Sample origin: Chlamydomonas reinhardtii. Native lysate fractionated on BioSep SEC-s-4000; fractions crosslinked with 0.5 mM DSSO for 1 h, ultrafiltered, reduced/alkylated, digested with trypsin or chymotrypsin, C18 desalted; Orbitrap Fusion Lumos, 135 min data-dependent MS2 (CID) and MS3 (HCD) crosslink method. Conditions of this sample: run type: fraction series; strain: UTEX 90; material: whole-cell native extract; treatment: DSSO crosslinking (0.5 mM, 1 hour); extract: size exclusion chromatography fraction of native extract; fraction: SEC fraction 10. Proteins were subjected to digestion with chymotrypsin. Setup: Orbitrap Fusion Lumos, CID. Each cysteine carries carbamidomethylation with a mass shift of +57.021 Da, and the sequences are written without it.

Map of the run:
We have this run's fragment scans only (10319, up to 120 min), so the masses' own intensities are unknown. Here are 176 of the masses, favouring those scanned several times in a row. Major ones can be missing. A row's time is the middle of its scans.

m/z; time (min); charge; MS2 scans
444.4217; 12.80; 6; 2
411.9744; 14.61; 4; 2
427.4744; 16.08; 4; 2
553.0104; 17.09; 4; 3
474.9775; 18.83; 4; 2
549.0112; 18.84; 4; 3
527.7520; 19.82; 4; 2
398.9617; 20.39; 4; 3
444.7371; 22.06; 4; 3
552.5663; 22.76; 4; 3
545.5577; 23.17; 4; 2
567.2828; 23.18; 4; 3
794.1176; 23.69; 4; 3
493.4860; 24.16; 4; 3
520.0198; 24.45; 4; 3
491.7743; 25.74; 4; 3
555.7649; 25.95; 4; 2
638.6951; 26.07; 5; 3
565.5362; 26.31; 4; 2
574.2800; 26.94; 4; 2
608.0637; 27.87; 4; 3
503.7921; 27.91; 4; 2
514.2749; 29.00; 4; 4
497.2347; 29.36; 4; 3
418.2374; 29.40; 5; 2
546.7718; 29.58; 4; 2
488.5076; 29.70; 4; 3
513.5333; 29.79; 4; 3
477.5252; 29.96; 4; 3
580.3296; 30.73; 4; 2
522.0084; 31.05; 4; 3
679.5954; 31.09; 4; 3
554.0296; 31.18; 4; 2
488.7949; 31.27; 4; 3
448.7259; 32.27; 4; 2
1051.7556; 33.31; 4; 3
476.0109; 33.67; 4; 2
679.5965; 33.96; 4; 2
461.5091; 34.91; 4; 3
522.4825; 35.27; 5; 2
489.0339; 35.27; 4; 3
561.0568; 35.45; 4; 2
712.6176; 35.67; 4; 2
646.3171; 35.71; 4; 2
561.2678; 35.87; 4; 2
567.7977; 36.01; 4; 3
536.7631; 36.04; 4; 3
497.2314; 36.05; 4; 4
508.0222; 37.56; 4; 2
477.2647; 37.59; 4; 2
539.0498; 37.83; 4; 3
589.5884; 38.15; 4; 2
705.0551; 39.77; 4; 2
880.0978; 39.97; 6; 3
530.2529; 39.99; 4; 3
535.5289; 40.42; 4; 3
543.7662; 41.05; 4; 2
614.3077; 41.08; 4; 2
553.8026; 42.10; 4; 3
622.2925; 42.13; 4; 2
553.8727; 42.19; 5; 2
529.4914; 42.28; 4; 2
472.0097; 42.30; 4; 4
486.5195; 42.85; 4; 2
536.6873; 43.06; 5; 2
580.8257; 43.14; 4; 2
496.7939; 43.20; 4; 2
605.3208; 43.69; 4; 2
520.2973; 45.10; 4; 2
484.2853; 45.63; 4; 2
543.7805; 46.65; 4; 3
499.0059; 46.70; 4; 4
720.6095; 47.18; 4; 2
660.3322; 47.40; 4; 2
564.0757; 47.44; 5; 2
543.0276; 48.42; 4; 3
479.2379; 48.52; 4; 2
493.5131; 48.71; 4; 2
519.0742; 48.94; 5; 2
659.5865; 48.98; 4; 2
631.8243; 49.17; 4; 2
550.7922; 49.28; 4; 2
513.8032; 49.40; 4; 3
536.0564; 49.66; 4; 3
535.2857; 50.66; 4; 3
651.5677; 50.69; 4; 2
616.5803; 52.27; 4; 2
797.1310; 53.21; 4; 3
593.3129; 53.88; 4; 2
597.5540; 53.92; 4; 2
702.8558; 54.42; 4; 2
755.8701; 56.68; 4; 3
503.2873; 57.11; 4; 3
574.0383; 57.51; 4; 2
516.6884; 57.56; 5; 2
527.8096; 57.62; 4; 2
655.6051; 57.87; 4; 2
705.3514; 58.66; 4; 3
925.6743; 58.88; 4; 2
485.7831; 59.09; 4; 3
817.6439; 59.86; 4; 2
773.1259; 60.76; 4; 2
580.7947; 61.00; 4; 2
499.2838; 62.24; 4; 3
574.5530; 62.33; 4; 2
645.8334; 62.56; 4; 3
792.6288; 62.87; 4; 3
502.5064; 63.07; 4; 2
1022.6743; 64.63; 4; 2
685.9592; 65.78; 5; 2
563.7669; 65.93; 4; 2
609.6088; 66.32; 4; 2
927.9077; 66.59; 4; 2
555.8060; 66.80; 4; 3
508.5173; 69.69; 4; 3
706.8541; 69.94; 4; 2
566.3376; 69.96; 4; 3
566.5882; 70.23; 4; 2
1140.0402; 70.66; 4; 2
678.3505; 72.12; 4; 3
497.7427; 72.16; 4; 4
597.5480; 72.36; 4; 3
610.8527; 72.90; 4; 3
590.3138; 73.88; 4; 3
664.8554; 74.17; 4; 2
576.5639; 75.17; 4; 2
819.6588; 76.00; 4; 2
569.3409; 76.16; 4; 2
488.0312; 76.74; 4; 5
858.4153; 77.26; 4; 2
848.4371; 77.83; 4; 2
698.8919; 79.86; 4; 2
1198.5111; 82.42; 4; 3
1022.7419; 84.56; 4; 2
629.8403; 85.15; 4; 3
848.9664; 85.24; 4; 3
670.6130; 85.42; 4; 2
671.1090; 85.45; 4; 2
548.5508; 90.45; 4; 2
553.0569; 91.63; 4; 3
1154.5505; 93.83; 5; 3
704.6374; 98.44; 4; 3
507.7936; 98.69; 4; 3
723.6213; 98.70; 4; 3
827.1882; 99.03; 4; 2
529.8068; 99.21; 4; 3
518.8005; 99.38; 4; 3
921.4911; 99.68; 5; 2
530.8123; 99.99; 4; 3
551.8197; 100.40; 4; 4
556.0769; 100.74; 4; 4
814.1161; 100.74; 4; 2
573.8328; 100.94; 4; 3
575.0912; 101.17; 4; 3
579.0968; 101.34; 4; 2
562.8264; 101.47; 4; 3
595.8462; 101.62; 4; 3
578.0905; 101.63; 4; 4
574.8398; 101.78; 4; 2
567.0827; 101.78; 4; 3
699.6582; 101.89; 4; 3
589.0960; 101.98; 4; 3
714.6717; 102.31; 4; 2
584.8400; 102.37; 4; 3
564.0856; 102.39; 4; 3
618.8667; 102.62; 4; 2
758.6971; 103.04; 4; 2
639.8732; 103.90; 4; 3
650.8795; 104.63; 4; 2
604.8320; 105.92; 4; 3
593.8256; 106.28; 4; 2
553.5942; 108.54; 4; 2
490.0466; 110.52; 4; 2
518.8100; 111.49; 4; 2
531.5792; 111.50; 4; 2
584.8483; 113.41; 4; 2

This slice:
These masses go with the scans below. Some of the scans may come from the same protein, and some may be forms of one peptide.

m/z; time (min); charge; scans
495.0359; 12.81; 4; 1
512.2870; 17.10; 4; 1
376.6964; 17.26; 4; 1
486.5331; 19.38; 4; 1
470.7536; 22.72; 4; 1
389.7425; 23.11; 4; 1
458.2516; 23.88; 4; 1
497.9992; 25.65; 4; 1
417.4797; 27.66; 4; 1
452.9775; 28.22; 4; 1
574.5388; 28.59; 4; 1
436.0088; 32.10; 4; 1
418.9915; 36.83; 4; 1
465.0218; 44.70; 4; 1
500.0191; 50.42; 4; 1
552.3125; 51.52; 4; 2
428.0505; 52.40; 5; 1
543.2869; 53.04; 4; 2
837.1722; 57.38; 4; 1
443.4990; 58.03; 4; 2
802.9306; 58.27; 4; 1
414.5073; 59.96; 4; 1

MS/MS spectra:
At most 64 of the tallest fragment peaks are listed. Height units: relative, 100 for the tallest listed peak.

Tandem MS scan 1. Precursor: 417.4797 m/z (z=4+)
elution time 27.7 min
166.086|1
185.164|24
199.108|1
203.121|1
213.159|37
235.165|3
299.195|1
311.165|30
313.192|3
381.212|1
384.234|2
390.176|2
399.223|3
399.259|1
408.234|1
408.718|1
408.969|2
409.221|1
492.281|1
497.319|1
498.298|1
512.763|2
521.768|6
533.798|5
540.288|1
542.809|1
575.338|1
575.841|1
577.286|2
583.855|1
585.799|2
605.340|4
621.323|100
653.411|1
Shortlist:
#1 VRQLQEKLPGQSHF (90%)
From: NADH:ubiquinone reductase (non-electrogenic) (CHLRE_19g750547v5, A0A2K3CNE3)
Fragment matches: {"y(1)": 166.086, "b(5)(2+)": 313.192, "b(3)": 384.234, "y(3)": 390.176, "b(4)": 497.319, "b(8)(2+)": 498.298, "y(9)-H2O(2+)": 512.763, "y(9)(2+)": 521.768, "b(10)(2+)": 575.338, "b(10)(2+) isotope": 575.841, "y(10)-NH3(2+)": 577.286, "y(10)(2+)": 585.799}

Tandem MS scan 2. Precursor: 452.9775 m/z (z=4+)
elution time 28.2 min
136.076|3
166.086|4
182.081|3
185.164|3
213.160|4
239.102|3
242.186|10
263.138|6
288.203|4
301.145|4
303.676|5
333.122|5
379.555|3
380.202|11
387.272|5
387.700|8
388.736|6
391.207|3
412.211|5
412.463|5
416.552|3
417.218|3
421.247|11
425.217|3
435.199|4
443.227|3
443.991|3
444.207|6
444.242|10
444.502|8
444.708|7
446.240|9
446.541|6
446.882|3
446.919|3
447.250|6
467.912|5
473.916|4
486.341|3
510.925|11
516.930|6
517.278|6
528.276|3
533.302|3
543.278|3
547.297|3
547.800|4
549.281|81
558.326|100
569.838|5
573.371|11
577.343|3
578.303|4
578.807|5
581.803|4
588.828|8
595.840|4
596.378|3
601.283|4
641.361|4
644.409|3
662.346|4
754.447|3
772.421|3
Shortlist:
#1 YPEEKEALQDRRQF (95%)
From: Saccharopine dehydrogenase NADP binding domain-containing protein (CHLRE_16g666050v5, A8JF72)
Fragment matches: {"Y immonium": 136.076, "y(1)": 166.086, "y(4)(2+)": 303.676, "y(13)(4+)": 412.211, "y(13)(4+) isotope": 412.463, "y(6)(2+)": 425.217, "y(11)(3+)": 473.916, "y(12)(3+)": 516.930, "y(8)(2+)": 517.278, "y(13)(3+)": 549.281, "y(9)(2+)": 581.803}

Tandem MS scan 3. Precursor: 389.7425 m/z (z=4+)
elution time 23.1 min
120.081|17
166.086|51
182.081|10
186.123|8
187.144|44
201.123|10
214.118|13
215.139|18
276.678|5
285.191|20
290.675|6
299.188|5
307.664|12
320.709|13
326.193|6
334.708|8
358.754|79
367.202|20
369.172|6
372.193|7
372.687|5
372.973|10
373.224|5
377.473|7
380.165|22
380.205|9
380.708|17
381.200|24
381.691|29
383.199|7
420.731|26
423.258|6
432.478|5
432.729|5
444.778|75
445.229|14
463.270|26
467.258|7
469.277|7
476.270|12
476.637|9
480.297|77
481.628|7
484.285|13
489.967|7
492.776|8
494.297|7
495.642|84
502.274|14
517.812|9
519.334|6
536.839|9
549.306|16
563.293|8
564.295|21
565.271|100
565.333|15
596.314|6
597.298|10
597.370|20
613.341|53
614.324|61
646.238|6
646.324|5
Shortlist:
#1 AGKLNLAGDVKKTKL (90%)
From: glutamate--tRNA ligase (CHLRE_11g467547v5, A8JF35)
Fragment matches: {"b(3)-H2O(2+)": 120.081, "b(6)-NH3(2+)": 290.675, "b(6)(2+)": 299.188, "b(7)-NH3(2+)": 326.193, "b(7)(2+)": 334.708, "y(6)(2+)": 358.754, "b(9)(2+)": 420.731, "y(8)(2+)": 444.778, "b(5)-NH3": 467.258, "y(13)(3+)": 476.637, "y(9)(2+)": 480.297, "b(5)": 484.285, "y(14)(3+)": 495.642, "y(10)(2+)": 536.839, "b(6)": 597.370}

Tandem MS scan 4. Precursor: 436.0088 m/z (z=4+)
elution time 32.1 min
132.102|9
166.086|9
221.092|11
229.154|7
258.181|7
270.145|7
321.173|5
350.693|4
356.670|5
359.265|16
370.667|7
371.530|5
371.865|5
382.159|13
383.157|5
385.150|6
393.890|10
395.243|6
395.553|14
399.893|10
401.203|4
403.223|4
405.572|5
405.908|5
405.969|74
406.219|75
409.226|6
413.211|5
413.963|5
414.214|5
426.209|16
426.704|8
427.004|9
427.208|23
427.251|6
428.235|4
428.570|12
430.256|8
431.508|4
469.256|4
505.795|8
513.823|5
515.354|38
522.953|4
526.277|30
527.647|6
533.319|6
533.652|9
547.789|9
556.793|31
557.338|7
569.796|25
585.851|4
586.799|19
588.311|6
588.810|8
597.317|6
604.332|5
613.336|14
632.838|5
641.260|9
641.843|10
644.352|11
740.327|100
Shortlist:
#1 AAKVEAGSARNGLGVVKL via the M+1 peak (99%)
From: Phosphofructokinase domain-containing protein (CHLRE_06g262900v5, A8HX70)
Fragment matches: {"y(1)": 132.102, "y(5)(2+)": 258.181, "y(3)": 359.265, "b(12)(3+)": 371.530, "b(12)(3+) isotope": 371.865, "b(13)(3+)": 409.226, "b(14)(3+)": 428.235, "b(14)(3+) isotope": 428.570, "y(10)(2+)": 513.823, "y(5)": 515.354, "y(16)(3+)": 533.319, "y(16)(3+) isotope": 533.652, "b(12)-H2O(2+)": 547.789, "b(12)(2+)": 556.793, "y(11)(2+)": 557.338, "y(12)(2+)": 585.851, "b(13)-H2O(2+)": 604.332, "b(13)(2+)": 613.336, "b(14)-H2O(2+)": 632.838, "b(14)(2+)": 641.843}

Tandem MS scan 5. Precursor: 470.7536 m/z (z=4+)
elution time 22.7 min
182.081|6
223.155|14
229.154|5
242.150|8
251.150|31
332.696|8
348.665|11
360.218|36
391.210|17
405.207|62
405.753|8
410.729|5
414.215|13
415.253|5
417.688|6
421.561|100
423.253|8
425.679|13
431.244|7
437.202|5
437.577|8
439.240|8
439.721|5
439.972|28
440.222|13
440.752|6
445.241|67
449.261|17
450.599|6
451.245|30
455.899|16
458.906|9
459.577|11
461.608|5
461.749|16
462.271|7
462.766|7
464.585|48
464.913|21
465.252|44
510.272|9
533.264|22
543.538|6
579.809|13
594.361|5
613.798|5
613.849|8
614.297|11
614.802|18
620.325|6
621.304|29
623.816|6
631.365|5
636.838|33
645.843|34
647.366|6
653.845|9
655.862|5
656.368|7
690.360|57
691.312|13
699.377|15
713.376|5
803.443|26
Shortlist: unknown

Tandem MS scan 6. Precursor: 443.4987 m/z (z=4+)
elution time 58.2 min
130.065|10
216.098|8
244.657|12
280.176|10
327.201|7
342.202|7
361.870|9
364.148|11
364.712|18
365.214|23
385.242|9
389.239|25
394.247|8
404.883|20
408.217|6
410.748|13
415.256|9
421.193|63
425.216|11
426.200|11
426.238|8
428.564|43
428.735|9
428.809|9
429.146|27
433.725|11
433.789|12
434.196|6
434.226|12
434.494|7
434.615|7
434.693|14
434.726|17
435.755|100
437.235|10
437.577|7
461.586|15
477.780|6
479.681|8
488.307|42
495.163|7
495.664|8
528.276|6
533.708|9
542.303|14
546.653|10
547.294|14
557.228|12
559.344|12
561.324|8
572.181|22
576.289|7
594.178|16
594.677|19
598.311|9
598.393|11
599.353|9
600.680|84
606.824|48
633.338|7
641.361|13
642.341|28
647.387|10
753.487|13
Shortlist:
#1 RVPGGM[Oxidation]KVIEEAVEKL (85%)
#2 RVP[Oxidation]GGMKVIEEAVEKL (5%)
Same sequence; the site is what is uncertain.
From: Glutamine synthetase, chloroplastic (GLN2, Q42689)
Fragment matches (first sequence): {"y(4)(2+)": 244.657, "y(5)(2+)": 280.176, "internal-VIE": 342.202, "b(10)(3+)": 361.870, "y(3)": 389.239, "b(11)(3+)": 404.883, "b(12)(3+)": 428.564, "b(13)(3+)": 461.586, "b(9)(2+)": 477.780, "y(4)": 488.307, "b(10)(2+)": 542.303, "b(15)(3+)": 547.294, "y(5)": 559.344, "b(11)-NH3(2+)": 598.311, "b(11)(2+)": 606.824, "b(12)-H2O(2+)": 633.338, "b(12)(2+)": 642.341}

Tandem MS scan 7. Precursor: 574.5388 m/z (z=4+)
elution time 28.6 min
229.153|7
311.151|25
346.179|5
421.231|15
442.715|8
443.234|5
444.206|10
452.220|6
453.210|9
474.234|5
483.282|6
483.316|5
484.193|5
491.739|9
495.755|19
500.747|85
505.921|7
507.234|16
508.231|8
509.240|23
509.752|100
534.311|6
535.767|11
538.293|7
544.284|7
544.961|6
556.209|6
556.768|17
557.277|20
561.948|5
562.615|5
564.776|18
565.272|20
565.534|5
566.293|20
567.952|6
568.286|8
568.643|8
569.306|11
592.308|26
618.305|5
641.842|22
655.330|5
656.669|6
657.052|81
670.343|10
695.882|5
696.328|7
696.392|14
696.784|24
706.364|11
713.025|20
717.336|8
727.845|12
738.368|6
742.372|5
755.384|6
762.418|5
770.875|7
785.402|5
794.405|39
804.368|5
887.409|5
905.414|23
Shortlist:
#1 ASQRPSQEEVINDPTVPKHY (99%)
From: 4-alpha-glucanotransferase (CHLRE_02g095126v5, A0A2K3E1T5)
Fragment matches: {"y(7)(2+)": 421.231, "b(8)(2+)": 442.715, "b(4)": 443.234, "b(9)(2+)": 507.234, "y(9)(2+)": 535.767, "y(4)": 544.284, "b(10)(2+)": 556.768, "y(10)(2+)": 592.308, "y(16)(3+)": 618.305, "y(11)(2+)": 641.842, "y(12)(2+)": 706.364, "y(18)(3+)": 713.025, "b(13)(2+)": 727.845, "b(7)": 755.384, "y(13)(2+)": 770.875}

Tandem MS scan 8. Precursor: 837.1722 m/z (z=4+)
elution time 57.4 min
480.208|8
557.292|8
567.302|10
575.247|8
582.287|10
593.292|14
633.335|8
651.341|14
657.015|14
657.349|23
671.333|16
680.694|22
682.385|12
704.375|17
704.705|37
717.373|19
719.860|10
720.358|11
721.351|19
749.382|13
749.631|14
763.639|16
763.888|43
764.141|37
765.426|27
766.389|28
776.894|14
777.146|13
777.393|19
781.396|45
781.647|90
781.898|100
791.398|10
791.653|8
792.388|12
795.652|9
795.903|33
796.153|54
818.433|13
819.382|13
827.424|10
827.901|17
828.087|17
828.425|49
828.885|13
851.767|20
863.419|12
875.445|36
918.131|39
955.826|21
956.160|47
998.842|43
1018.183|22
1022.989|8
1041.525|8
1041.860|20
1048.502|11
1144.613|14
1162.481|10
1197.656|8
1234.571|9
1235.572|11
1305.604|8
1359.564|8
Shortlist:
#1 VATRDAARAAAAASTGTRAGAAAAGEGQAAQLEGAGF via the M+1 peak (90%)
From: Mitochondrial ribosomal protein S17 (CHLRE_07g337800v5, A0A2K3DKB4)
Fragment matches: {"y(5)": 480.208, "y(6)": 593.292, "b(21)(3+)": 633.335, "b(22)(3+)": 657.015, "b(22)(3+) isotope": 657.349, "b(23)(3+)": 680.694, "b(24)(3+)": 704.375, "b(24)(3+) isotope": 704.705, "y(7)": 721.351, "b(26)(3+)": 766.389, "y(8)": 792.388, "b(28)(3+)": 828.087, "b(28)(3+) isotope": 828.425, "b(29)(3+)": 851.767, "y(9)": 863.419, "b(30)(3+)": 875.445, "b(31)(3+)": 918.131, "b(32)(3+)": 955.826, "b(32)(3+) isotope": 956.160, "b(33)(3+)": 998.842, "y(23)-NH3(2+)": 1022.989, "b(35)(3+)": 1041.525, "b(35)(3+) isotope": 1041.860, "y(11)": 1048.502, "y(13)": 1234.571, "y(13) isotope": 1235.572, "y(14)": 1305.604}

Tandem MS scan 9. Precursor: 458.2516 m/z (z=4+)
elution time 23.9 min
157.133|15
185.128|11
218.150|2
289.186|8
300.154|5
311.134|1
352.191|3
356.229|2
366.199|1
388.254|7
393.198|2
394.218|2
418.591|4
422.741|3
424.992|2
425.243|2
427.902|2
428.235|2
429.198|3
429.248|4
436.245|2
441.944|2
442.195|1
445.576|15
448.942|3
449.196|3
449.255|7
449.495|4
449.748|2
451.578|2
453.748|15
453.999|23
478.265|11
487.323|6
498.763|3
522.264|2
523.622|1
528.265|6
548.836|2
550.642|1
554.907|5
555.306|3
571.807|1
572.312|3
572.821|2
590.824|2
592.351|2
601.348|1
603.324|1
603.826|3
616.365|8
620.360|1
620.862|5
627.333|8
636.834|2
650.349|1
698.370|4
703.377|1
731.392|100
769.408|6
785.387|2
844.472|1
Shortlist:
#1 DKARQGATPALATAPKAY (90%)
From: Nop domain-containing protein (CHLRE_10g441400v5, A0A2K3DAI9)
Fragment matches: {"y(7)-H2O(2+)": 352.191, "b(12)(3+)": 394.218, "b(13)(3+)": 427.902, "b(13)(3+) isotope": 428.235, "b(14)(3+)": 451.578, "precursor-H2O(4+)": 453.748, "precursor-NH3(4+)": 453.999, "y(4)": 478.265, "b(10)(2+)": 498.763, "b(11)(2+)": 555.306, "b(12)(2+)": 590.824, "y(6)": 650.349, "y(7)-H2O": 703.377}

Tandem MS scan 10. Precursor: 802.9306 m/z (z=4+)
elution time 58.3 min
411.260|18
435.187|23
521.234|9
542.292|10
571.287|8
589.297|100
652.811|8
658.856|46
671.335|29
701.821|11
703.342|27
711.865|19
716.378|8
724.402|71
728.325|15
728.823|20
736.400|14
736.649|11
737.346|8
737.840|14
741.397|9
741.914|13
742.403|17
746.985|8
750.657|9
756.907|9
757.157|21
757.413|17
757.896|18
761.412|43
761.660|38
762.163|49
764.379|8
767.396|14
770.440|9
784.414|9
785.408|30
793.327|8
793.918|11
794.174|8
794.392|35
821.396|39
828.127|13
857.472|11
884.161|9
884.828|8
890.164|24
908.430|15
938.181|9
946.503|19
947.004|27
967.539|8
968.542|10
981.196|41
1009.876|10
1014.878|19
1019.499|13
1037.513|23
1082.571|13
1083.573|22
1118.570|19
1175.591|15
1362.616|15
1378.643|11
Shortlist:
#1 ARLANVPVAATHDPKATKETVPTLSVSGETF via the M+1 peak (90%)
From: glutamate--tRNA ligase (CHLRE_11g467547v5, A8JF35)
Fragment matches: {"internal-VPTL": 411.260, "y(4)-H2O": 435.187, "b(13)(2+)": 658.856, "b(21)(3+)": 724.402, "y(8)-H2O": 821.396, "b(24)(3+)": 828.127, "b(17)(2+)": 857.472, "b(26)(3+)": 890.164, "b(28)(3+)": 938.181, "y(18)(2+)": 946.503, "y(18)(2+) isotope": 947.004, "b(29)(3+)": 981.196, "b(30)(3+)": 1014.878, "y(10)-H2O": 1019.499, "y(10)": 1037.513, "y(11)-H2O": 1118.570}

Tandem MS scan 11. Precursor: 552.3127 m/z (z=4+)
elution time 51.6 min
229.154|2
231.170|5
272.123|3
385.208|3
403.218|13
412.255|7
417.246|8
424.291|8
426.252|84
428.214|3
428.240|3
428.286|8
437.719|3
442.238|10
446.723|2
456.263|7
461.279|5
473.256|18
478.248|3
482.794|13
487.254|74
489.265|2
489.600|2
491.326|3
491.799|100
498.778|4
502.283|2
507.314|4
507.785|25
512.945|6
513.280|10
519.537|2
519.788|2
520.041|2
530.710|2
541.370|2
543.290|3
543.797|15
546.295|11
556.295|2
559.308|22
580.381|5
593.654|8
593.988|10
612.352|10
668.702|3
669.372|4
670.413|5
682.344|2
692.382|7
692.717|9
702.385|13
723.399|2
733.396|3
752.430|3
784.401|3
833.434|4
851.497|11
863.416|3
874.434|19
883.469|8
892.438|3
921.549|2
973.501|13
Shortlist:
#1 RRSGLAEAVPVGGSQAELPKAL (85%)
#2 other (15%)
From: Uncharacterized protein (CHLRE_09g396800v5, A0A2K3DD56)
Fragment matches: {"internal-AEA": 272.123, "internal-LAEA": 385.208, "y(8)-H2O(2+)": 426.252, "y(4)": 428.286, "b(15)(3+)": 489.265, "b(15)(3+) isotope": 489.600, "b(16)(3+)": 512.945, "b(16)(3+) isotope": 513.280, "y(5)": 541.370, "b(18)(3+)": 593.654, "b(18)(3+) isotope": 593.988, "b(20)(3+)": 668.702, "b(14)(2+)": 669.372, "y(6)": 670.413, "b(21)(3+)": 692.382, "b(21)(3+) isotope": 692.717, "b(15)(2+)": 733.396, "b(17)(2+)": 833.434, "y(8)-H2O": 851.497}

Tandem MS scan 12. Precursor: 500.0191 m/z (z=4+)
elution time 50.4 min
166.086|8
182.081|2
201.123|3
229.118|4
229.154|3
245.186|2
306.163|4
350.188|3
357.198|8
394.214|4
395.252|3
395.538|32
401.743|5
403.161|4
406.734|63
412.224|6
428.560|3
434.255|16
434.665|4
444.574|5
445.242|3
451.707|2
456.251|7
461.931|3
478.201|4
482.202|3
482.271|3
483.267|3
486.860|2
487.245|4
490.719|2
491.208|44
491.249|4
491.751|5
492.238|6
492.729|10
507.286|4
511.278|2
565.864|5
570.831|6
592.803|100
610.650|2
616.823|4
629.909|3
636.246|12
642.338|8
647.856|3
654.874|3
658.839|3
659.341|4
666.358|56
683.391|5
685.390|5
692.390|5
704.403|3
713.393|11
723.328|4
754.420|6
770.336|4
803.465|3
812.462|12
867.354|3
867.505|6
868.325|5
Shortlist:
#1 RVSELQVPGDDDQRLRL via the M+1 peak (45%)
#2 other (55%)
From: Bifunctional lysine-specific demethylase and histidyl-hydroxylase (CHLRE_07g356600v5, A0A2K3DLP9), if the peptide is right
Fragment matches: {"y(5)(3+)": 229.154, "b(6)(2+)": 357.198, "y(10)(3+)": 395.538, "b(7)(2+)": 406.734, "y(11)(3+)": 428.560, "y(10)(2+)": 592.803, "y(11)(2+)": 642.338, "b(6)": 713.393, "b(7)": 812.462}

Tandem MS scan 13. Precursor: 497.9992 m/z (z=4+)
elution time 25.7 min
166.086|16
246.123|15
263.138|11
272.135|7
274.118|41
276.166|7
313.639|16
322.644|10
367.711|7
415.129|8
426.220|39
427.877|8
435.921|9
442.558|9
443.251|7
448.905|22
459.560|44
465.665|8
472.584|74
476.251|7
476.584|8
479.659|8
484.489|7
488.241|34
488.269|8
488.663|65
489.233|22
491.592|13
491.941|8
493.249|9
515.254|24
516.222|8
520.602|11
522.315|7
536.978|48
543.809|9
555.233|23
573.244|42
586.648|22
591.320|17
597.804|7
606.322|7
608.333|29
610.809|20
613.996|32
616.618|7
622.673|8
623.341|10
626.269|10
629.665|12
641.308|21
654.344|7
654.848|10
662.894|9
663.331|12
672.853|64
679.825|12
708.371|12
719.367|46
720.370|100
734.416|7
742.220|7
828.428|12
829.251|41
Shortlist:
#1 VPRGVVHQAAAEEAGSCHL via the M+1 peak (90%)
From: Bifunctional lysine-specific demethylase and histidyl-hydroxylase (CHLRE_07g356600v5, A0A2K3DLP9)
Fragment matches: {"y(6)-H2O(2+)": 313.639, "y(6)(2+)": 322.644, "b(13)(3+)": 448.905, "b(14)(3+)": 472.584, "b(15)(3+)": 491.592, "precursor-H2O(4+)": 493.249, "y(4)": 516.222, "b(16)(3+)": 520.602, "b(11)(2+)": 543.809, "y(5)-H2O": 555.233, "y(5)": 573.244, "b(12)(2+)": 608.333, "y(6)-H2O": 626.269, "precursor(3+)": 663.331, "b(13)(2+)": 672.853, "b(14)(2+)": 708.371}

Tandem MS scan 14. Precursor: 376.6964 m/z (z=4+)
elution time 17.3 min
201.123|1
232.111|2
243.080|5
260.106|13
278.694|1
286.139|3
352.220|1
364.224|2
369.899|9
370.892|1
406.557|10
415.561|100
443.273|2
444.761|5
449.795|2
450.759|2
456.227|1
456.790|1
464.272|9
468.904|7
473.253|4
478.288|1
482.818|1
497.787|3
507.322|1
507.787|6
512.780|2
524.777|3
Shortlist:
#1 VCPVCNAPKRRF (99%)
From: Uncharacterized protein (CHLRE_24g755197v5, A8JGB1)
Fragment matches: {"a(2)": 232.111, "b(2)": 260.106, "y(5)(2+)": 352.220, "y(10)(3+)": 415.561, "y(7)(2+)": 444.761, "b(4)": 456.227, "y(11)(3+)": 468.904, "y(3)": 478.288, "y(8)(2+)": 524.777}

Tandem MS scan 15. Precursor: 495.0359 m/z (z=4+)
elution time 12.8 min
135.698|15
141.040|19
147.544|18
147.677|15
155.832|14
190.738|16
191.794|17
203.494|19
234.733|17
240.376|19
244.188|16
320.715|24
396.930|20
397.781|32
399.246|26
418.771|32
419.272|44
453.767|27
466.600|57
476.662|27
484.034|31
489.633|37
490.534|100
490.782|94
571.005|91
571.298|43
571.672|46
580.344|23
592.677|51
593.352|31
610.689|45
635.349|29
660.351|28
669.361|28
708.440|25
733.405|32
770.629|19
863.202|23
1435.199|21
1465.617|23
Shortlist:
#1 RNKIKEENEKKKGKTF (90%)
From: Uncharacterized protein (CHLRE_14g617900v5, A8HNX3)
Fragment matches: {"b(5)(2+)": 320.715, "b(3)": 399.246, "y(7)(2+)": 418.771, "b(11)(3+)": 466.600, "precursor-H2O(4+)": 490.534, "precursor-NH3(4+)": 490.782, "b(14)(3+)": 571.005, "b(9)(2+)": 571.298, "y(5)": 580.344, "b(10)(2+)": 635.349, "y(11)-H2O(2+)": 660.351, "y(11)(2+)": 669.361, "y(6)": 708.440, "y(12)(2+)": 733.405}

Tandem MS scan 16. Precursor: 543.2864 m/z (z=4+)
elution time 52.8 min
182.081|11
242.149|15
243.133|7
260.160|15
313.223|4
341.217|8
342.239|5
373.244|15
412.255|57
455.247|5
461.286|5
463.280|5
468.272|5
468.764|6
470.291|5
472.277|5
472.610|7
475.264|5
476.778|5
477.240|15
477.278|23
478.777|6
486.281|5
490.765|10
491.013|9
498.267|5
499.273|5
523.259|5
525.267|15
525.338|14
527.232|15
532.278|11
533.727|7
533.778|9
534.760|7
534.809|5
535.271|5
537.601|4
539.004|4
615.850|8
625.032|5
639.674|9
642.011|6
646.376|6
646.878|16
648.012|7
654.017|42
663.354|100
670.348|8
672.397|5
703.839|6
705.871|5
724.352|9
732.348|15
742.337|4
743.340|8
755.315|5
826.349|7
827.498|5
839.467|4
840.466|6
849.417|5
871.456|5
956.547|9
Shortlist:
#1 RSVVSIPHGPSIIAARDCAY via the M+1 peak (40%)
#2 other (60%)
From: Fructose-bisphosphate aldolase 1, chloroplastic (ALDCHL, Q42690), if the peptide is right
Fragment matches: {"y(1)": 182.081, "b(14)(3+)": 472.277, "b(14)(3+) isotope": 472.610, "b(12)(2+)": 615.850, "b(18)(3+)": 639.674, "b(19)(3+)": 663.354, "b(13)(2+)": 672.397, "y(6)": 755.315, "y(7)": 826.349}

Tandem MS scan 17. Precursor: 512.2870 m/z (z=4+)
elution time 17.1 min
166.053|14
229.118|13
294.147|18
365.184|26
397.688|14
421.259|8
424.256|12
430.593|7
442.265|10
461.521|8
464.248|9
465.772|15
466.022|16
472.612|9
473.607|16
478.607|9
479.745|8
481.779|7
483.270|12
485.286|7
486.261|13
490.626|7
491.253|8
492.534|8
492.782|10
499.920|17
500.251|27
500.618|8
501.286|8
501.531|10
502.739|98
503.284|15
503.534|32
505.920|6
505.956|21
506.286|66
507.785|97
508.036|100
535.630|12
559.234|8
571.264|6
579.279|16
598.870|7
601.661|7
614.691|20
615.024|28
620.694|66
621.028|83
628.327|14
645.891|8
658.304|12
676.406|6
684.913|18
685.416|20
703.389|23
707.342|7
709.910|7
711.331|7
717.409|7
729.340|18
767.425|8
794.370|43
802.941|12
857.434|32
Shortlist:
#1 GEGVKAAPKRPVVEDAPTPK (45%)
#2 other (55%)
From: YdbS-like PH domain-containing protein (CHLRE_08g358540v5, A0A2K3DG80), if the peptide is right
Fragment matches: {"y(4)-H2O": 424.256, "b(13)(3+)": 430.593, "y(4)": 442.265, "y(18)(4+)": 465.772, "y(18)(4+) isotope": 466.022, "b(14)(3+)": 473.607, "y(13)(3+)": 478.607, "precursor-H2O(4+)": 507.785, "precursor-NH3(4+)": 508.036, "b(16)(3+)": 535.630, "b(18)(3+)": 601.661, "y(18)(3+)": 620.694, "y(18)(3+) isotope": 621.028, "y(6)": 628.327, "b(14)(2+)": 709.910, "y(13)(2+)": 717.409, "b(15)(2+)": 767.425, "b(16)(2+)": 802.941}

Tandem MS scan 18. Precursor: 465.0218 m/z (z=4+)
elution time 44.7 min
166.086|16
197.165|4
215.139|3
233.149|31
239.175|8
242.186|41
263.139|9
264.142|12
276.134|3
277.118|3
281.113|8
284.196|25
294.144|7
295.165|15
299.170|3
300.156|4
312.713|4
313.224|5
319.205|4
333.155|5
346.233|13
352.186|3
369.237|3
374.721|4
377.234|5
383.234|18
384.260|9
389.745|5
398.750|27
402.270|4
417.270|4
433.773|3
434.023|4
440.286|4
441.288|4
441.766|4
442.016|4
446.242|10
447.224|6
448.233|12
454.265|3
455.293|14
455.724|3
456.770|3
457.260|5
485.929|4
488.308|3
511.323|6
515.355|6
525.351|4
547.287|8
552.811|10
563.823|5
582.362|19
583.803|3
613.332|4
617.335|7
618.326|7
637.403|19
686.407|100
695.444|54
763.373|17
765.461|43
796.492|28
Shortlist:
#1 GRLVVVENVRPTVSGKF (90%)
From: Uncharacterized protein (CHLRE_12g529050v5, A0A2K3D4N7)
Fragment matches: {"y(1)": 166.086, "b(6)(2+)": 312.713, "b(7)(2+)": 377.234, "b(5)": 525.351, "y(10)(2+)": 552.811, "y(11)(2+)": 617.335}

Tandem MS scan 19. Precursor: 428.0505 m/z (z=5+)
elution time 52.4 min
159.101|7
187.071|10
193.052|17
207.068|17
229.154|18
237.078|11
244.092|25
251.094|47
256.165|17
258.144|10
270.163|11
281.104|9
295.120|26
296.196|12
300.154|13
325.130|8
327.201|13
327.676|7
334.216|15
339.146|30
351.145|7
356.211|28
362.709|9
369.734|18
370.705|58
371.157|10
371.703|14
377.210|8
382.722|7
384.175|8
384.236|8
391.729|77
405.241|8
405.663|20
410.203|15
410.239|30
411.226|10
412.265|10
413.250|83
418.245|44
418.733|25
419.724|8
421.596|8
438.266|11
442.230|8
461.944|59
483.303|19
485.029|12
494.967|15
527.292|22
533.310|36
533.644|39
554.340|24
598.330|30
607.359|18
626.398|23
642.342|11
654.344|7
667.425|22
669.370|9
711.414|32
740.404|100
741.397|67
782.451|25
Shortlist:
#1 AKLPEDVAVVEHPPRRLPL (90%)
From: Peptidase S49 domain-containing protein (CHLRE_06g267700v5, A0A2K3DN59)
Fragment matches: {"y(2)": 229.154, "b(5)(2+)": 270.163, "b(3)-NH3": 296.196, "b(6)(2+)": 327.676, "b(7)(2+)": 377.210, "y(10)(3+)": 405.241, "y(11)(3+)": 438.266, "y(12)(3+)": 461.944, "y(13)(3+)": 494.967, "y(14)(3+)": 533.310, "y(14)(3+) isotope": 533.644, "y(10)(2+)": 607.359, "b(6)": 654.344}

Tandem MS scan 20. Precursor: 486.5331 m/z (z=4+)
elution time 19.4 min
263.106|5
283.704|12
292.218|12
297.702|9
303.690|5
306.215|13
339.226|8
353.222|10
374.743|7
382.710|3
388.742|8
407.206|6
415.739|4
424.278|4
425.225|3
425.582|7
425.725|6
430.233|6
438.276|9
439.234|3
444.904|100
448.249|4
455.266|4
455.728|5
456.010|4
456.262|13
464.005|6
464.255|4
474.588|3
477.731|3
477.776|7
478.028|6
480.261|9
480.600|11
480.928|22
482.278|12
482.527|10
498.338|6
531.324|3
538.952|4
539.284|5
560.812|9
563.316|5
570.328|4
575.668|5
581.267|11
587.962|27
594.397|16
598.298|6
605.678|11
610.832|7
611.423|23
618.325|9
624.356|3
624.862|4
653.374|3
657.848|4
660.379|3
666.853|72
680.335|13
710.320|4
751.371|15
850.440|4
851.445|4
Shortlist:
#1 KKIGALPDVEKSKDSKSL (90%)
From: Large ribosomal subunit protein uL4 C-terminal domain-containing protein (CHLRE_09g397697v5, A8J0I0)
Fragment matches: {"b(6)-NH3(2+)": 297.702, "b(6)(2+)": 306.215, "y(7)(2+)": 382.710, "y(12)(3+)": 444.904, "precursor-NH3(4+)": 482.278, "precursor-NH3(4+) isotope": 482.527, "b(5)": 498.338, "y(10)(2+)": 560.812, "b(16)(3+)": 575.668, "b(6)-NH3": 594.397, "y(17)(3+)": 605.678, "b(6)": 611.423, "y(11)(2+)": 618.325, "b(12)-H2O(2+)": 624.862, "y(12)-H2O(2+)": 657.848, "y(12)(2+)": 666.853}

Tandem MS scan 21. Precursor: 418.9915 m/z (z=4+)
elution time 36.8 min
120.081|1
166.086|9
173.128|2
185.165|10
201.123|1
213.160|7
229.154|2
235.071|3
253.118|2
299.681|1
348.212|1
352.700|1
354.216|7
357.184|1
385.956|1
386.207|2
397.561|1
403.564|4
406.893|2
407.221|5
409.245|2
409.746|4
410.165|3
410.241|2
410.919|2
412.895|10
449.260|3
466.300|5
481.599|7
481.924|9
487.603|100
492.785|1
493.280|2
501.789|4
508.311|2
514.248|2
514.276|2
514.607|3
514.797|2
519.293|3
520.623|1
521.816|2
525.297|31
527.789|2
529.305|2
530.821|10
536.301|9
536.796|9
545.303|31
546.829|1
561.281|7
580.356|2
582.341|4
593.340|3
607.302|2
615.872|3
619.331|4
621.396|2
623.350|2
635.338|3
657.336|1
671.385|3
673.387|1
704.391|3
Shortlist:
#1 VLDDAVEGVKKTSKAL (90%)
From: Large ribosomal subunit protein uL4 C-terminal domain-containing protein (CHLRE_09g397697v5, A8J0I0)
Fragment matches: {"a(2)": 185.165, "y(4)-NH3(2+)": 201.123, "b(2)": 213.160, "y(10)(3+)": 354.216, "y(12)(3+)": 410.919, "y(13)(3+)": 449.260, "y(9)(2+)": 466.300, "y(14)(3+)": 487.603, "b(5)": 514.248, "y(10)-H2O(2+)": 521.816, "y(15)(3+)": 525.297, "y(10)(2+)": 530.821, "y(11)(2+)": 580.356, "y(12)(2+)": 615.872, "y(13)(2+)": 673.387}

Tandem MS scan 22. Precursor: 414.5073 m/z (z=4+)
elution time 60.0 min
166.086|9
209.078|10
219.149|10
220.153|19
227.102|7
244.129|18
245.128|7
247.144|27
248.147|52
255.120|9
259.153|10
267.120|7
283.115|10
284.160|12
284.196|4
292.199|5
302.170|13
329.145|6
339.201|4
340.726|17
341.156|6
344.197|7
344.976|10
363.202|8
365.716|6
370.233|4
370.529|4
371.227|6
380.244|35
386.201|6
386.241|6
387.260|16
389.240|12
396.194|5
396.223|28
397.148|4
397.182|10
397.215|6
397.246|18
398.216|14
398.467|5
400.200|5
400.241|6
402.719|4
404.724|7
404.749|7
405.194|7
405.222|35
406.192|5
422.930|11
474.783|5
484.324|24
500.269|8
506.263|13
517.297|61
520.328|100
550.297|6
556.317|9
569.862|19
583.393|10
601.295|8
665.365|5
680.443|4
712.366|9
Shortlist:
#1 ALLDKKLGSIVQEKL (60%)
#2 other (40%)
From: Nop domain-containing protein (CHLRE_10g441400v5, A0A2K3DAI9), if the peptide is right
Fragment matches: {"y(4)(2+)": 259.153, "y(3)-H2O": 371.227, "b(11)(3+)": 380.244, "internal-QEK": 386.201, "internal-KLGS": 386.241, "y(3)": 389.240, "b(12)(3+)": 422.930, "y(4)-NH3": 500.269, "y(4)": 517.297, "b(10)(2+)": 520.328, "b(11)(2+)": 569.862}

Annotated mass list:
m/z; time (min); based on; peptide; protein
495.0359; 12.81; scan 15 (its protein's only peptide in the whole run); RNKIKEENEKKKGKTF; Uncharacterized protein (A8HNX3) (rests on one peptide)
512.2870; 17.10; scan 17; GEGVKAAPKRPVVEDAPTPK (only a guess); YdbS-like PH domain-containing protein (A0A2K3DG80), if the peptide is right
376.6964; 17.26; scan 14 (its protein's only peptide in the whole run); VCPVCNAPKRRF; Uncharacterized protein (A8JGB1) (rests on one peptide)
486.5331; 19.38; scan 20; KKIGALPDVEKSKDSKSL; Large ribosomal subunit protein uL4 C-terminal domain-containing protein (A8J0I0)
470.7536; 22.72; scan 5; unlabelled; -
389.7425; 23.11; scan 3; AGKLNLAGDVKKTKL; glutamate--tRNA ligase (A8JF35)
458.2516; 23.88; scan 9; DKARQGATPALATAPKAY; Nop domain-containing protein (A0A2K3DAI9)
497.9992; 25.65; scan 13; VPRGVVHQAAAEEAGSCHL via the M+1 peak; Bifunctional lysine-specific demethylase and histidyl-hydroxylase (A0A2K3DLP9)
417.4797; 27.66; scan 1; VRQLQEKLPGQSHF; NADH:ubiquinone reductase (non-electrogenic) (A0A2K3CNE3)
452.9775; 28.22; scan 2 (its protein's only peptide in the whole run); YPEEKEALQDRRQF; Saccharopine dehydrogenase NADP binding domain-containing protein (A8JF72) (rests on one peptide)
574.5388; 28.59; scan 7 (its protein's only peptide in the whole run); ASQRPSQEEVINDPTVPKHY; 4-alpha-glucanotransferase (A0A2K3E1T5) (rests on one peptide)
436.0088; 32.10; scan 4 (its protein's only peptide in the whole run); AAKVEAGSARNGLGVVKL via the M+1 peak; Phosphofructokinase domain-containing protein (A8HX70) (rests on one peptide)
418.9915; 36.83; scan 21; VLDDAVEGVKKTSKAL; Large ribosomal subunit protein uL4 C-terminal domain-containing protein (A8J0I0)
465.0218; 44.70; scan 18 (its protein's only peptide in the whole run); GRLVVVENVRPTVSGKF; Uncharacterized protein (A0A2K3D4N7) (rests on one peptide)
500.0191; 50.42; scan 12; RVSELQVPGDDDQRLRL via the M+1 peak (only a guess); Bifunctional lysine-specific demethylase and histidyl-hydroxylase (A0A2K3DLP9), if the peptide is right
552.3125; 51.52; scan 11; RRSGLAEAVPVGGSQAELPKAL; Uncharacterized protein (A0A2K3DD56)
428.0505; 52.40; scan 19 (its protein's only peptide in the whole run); AKLPEDVAVVEHPPRRLPL; Peptidase S49 domain-containing protein (A0A2K3DN59) (rests on one peptide)
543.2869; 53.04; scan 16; RSVVSIPHGPSIIAARDCAY via the M+1 peak (only a guess); ALDCHL, if the peptide is right
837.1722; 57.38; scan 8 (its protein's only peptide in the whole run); VATRDAARAAAAASTGTRAGAAAAGEGQAAQLEGAGF via the M+1 peak; Mitochondrial ribosomal protein S17 (A0A2K3DKB4) (rests on one peptide)
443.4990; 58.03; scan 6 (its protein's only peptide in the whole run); RVPGGM[Oxidation]KVIEEAVEKL (site uncertain); GLN2 (rests on one peptide)
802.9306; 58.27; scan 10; ARLANVPVAATHDPKATKETVPTLSVSGETF via the M+1 peak; glutamate--tRNA ligase (A8JF35)
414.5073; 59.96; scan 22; ALLDKKLGSIVQEKL (uncertain); Nop domain-containing protein (A0A2K3DAI9), if the peptide is right

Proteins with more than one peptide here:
- Scans 3 and 10: 2 peptides of glutamate--tRNA ligase (CHLRE_11g467547v5, A8JF35). These scans cover residues 20-50 and 636-650 of its 763 residues.
- Scans 20 and 21: 2 peptides of Large ribosomal subunit protein uL4 C-terminal domain-containing protein (CHLRE_09g397697v5, A8J0I0). These scans cover residues 153-168 and 172-189 of its 410 residues.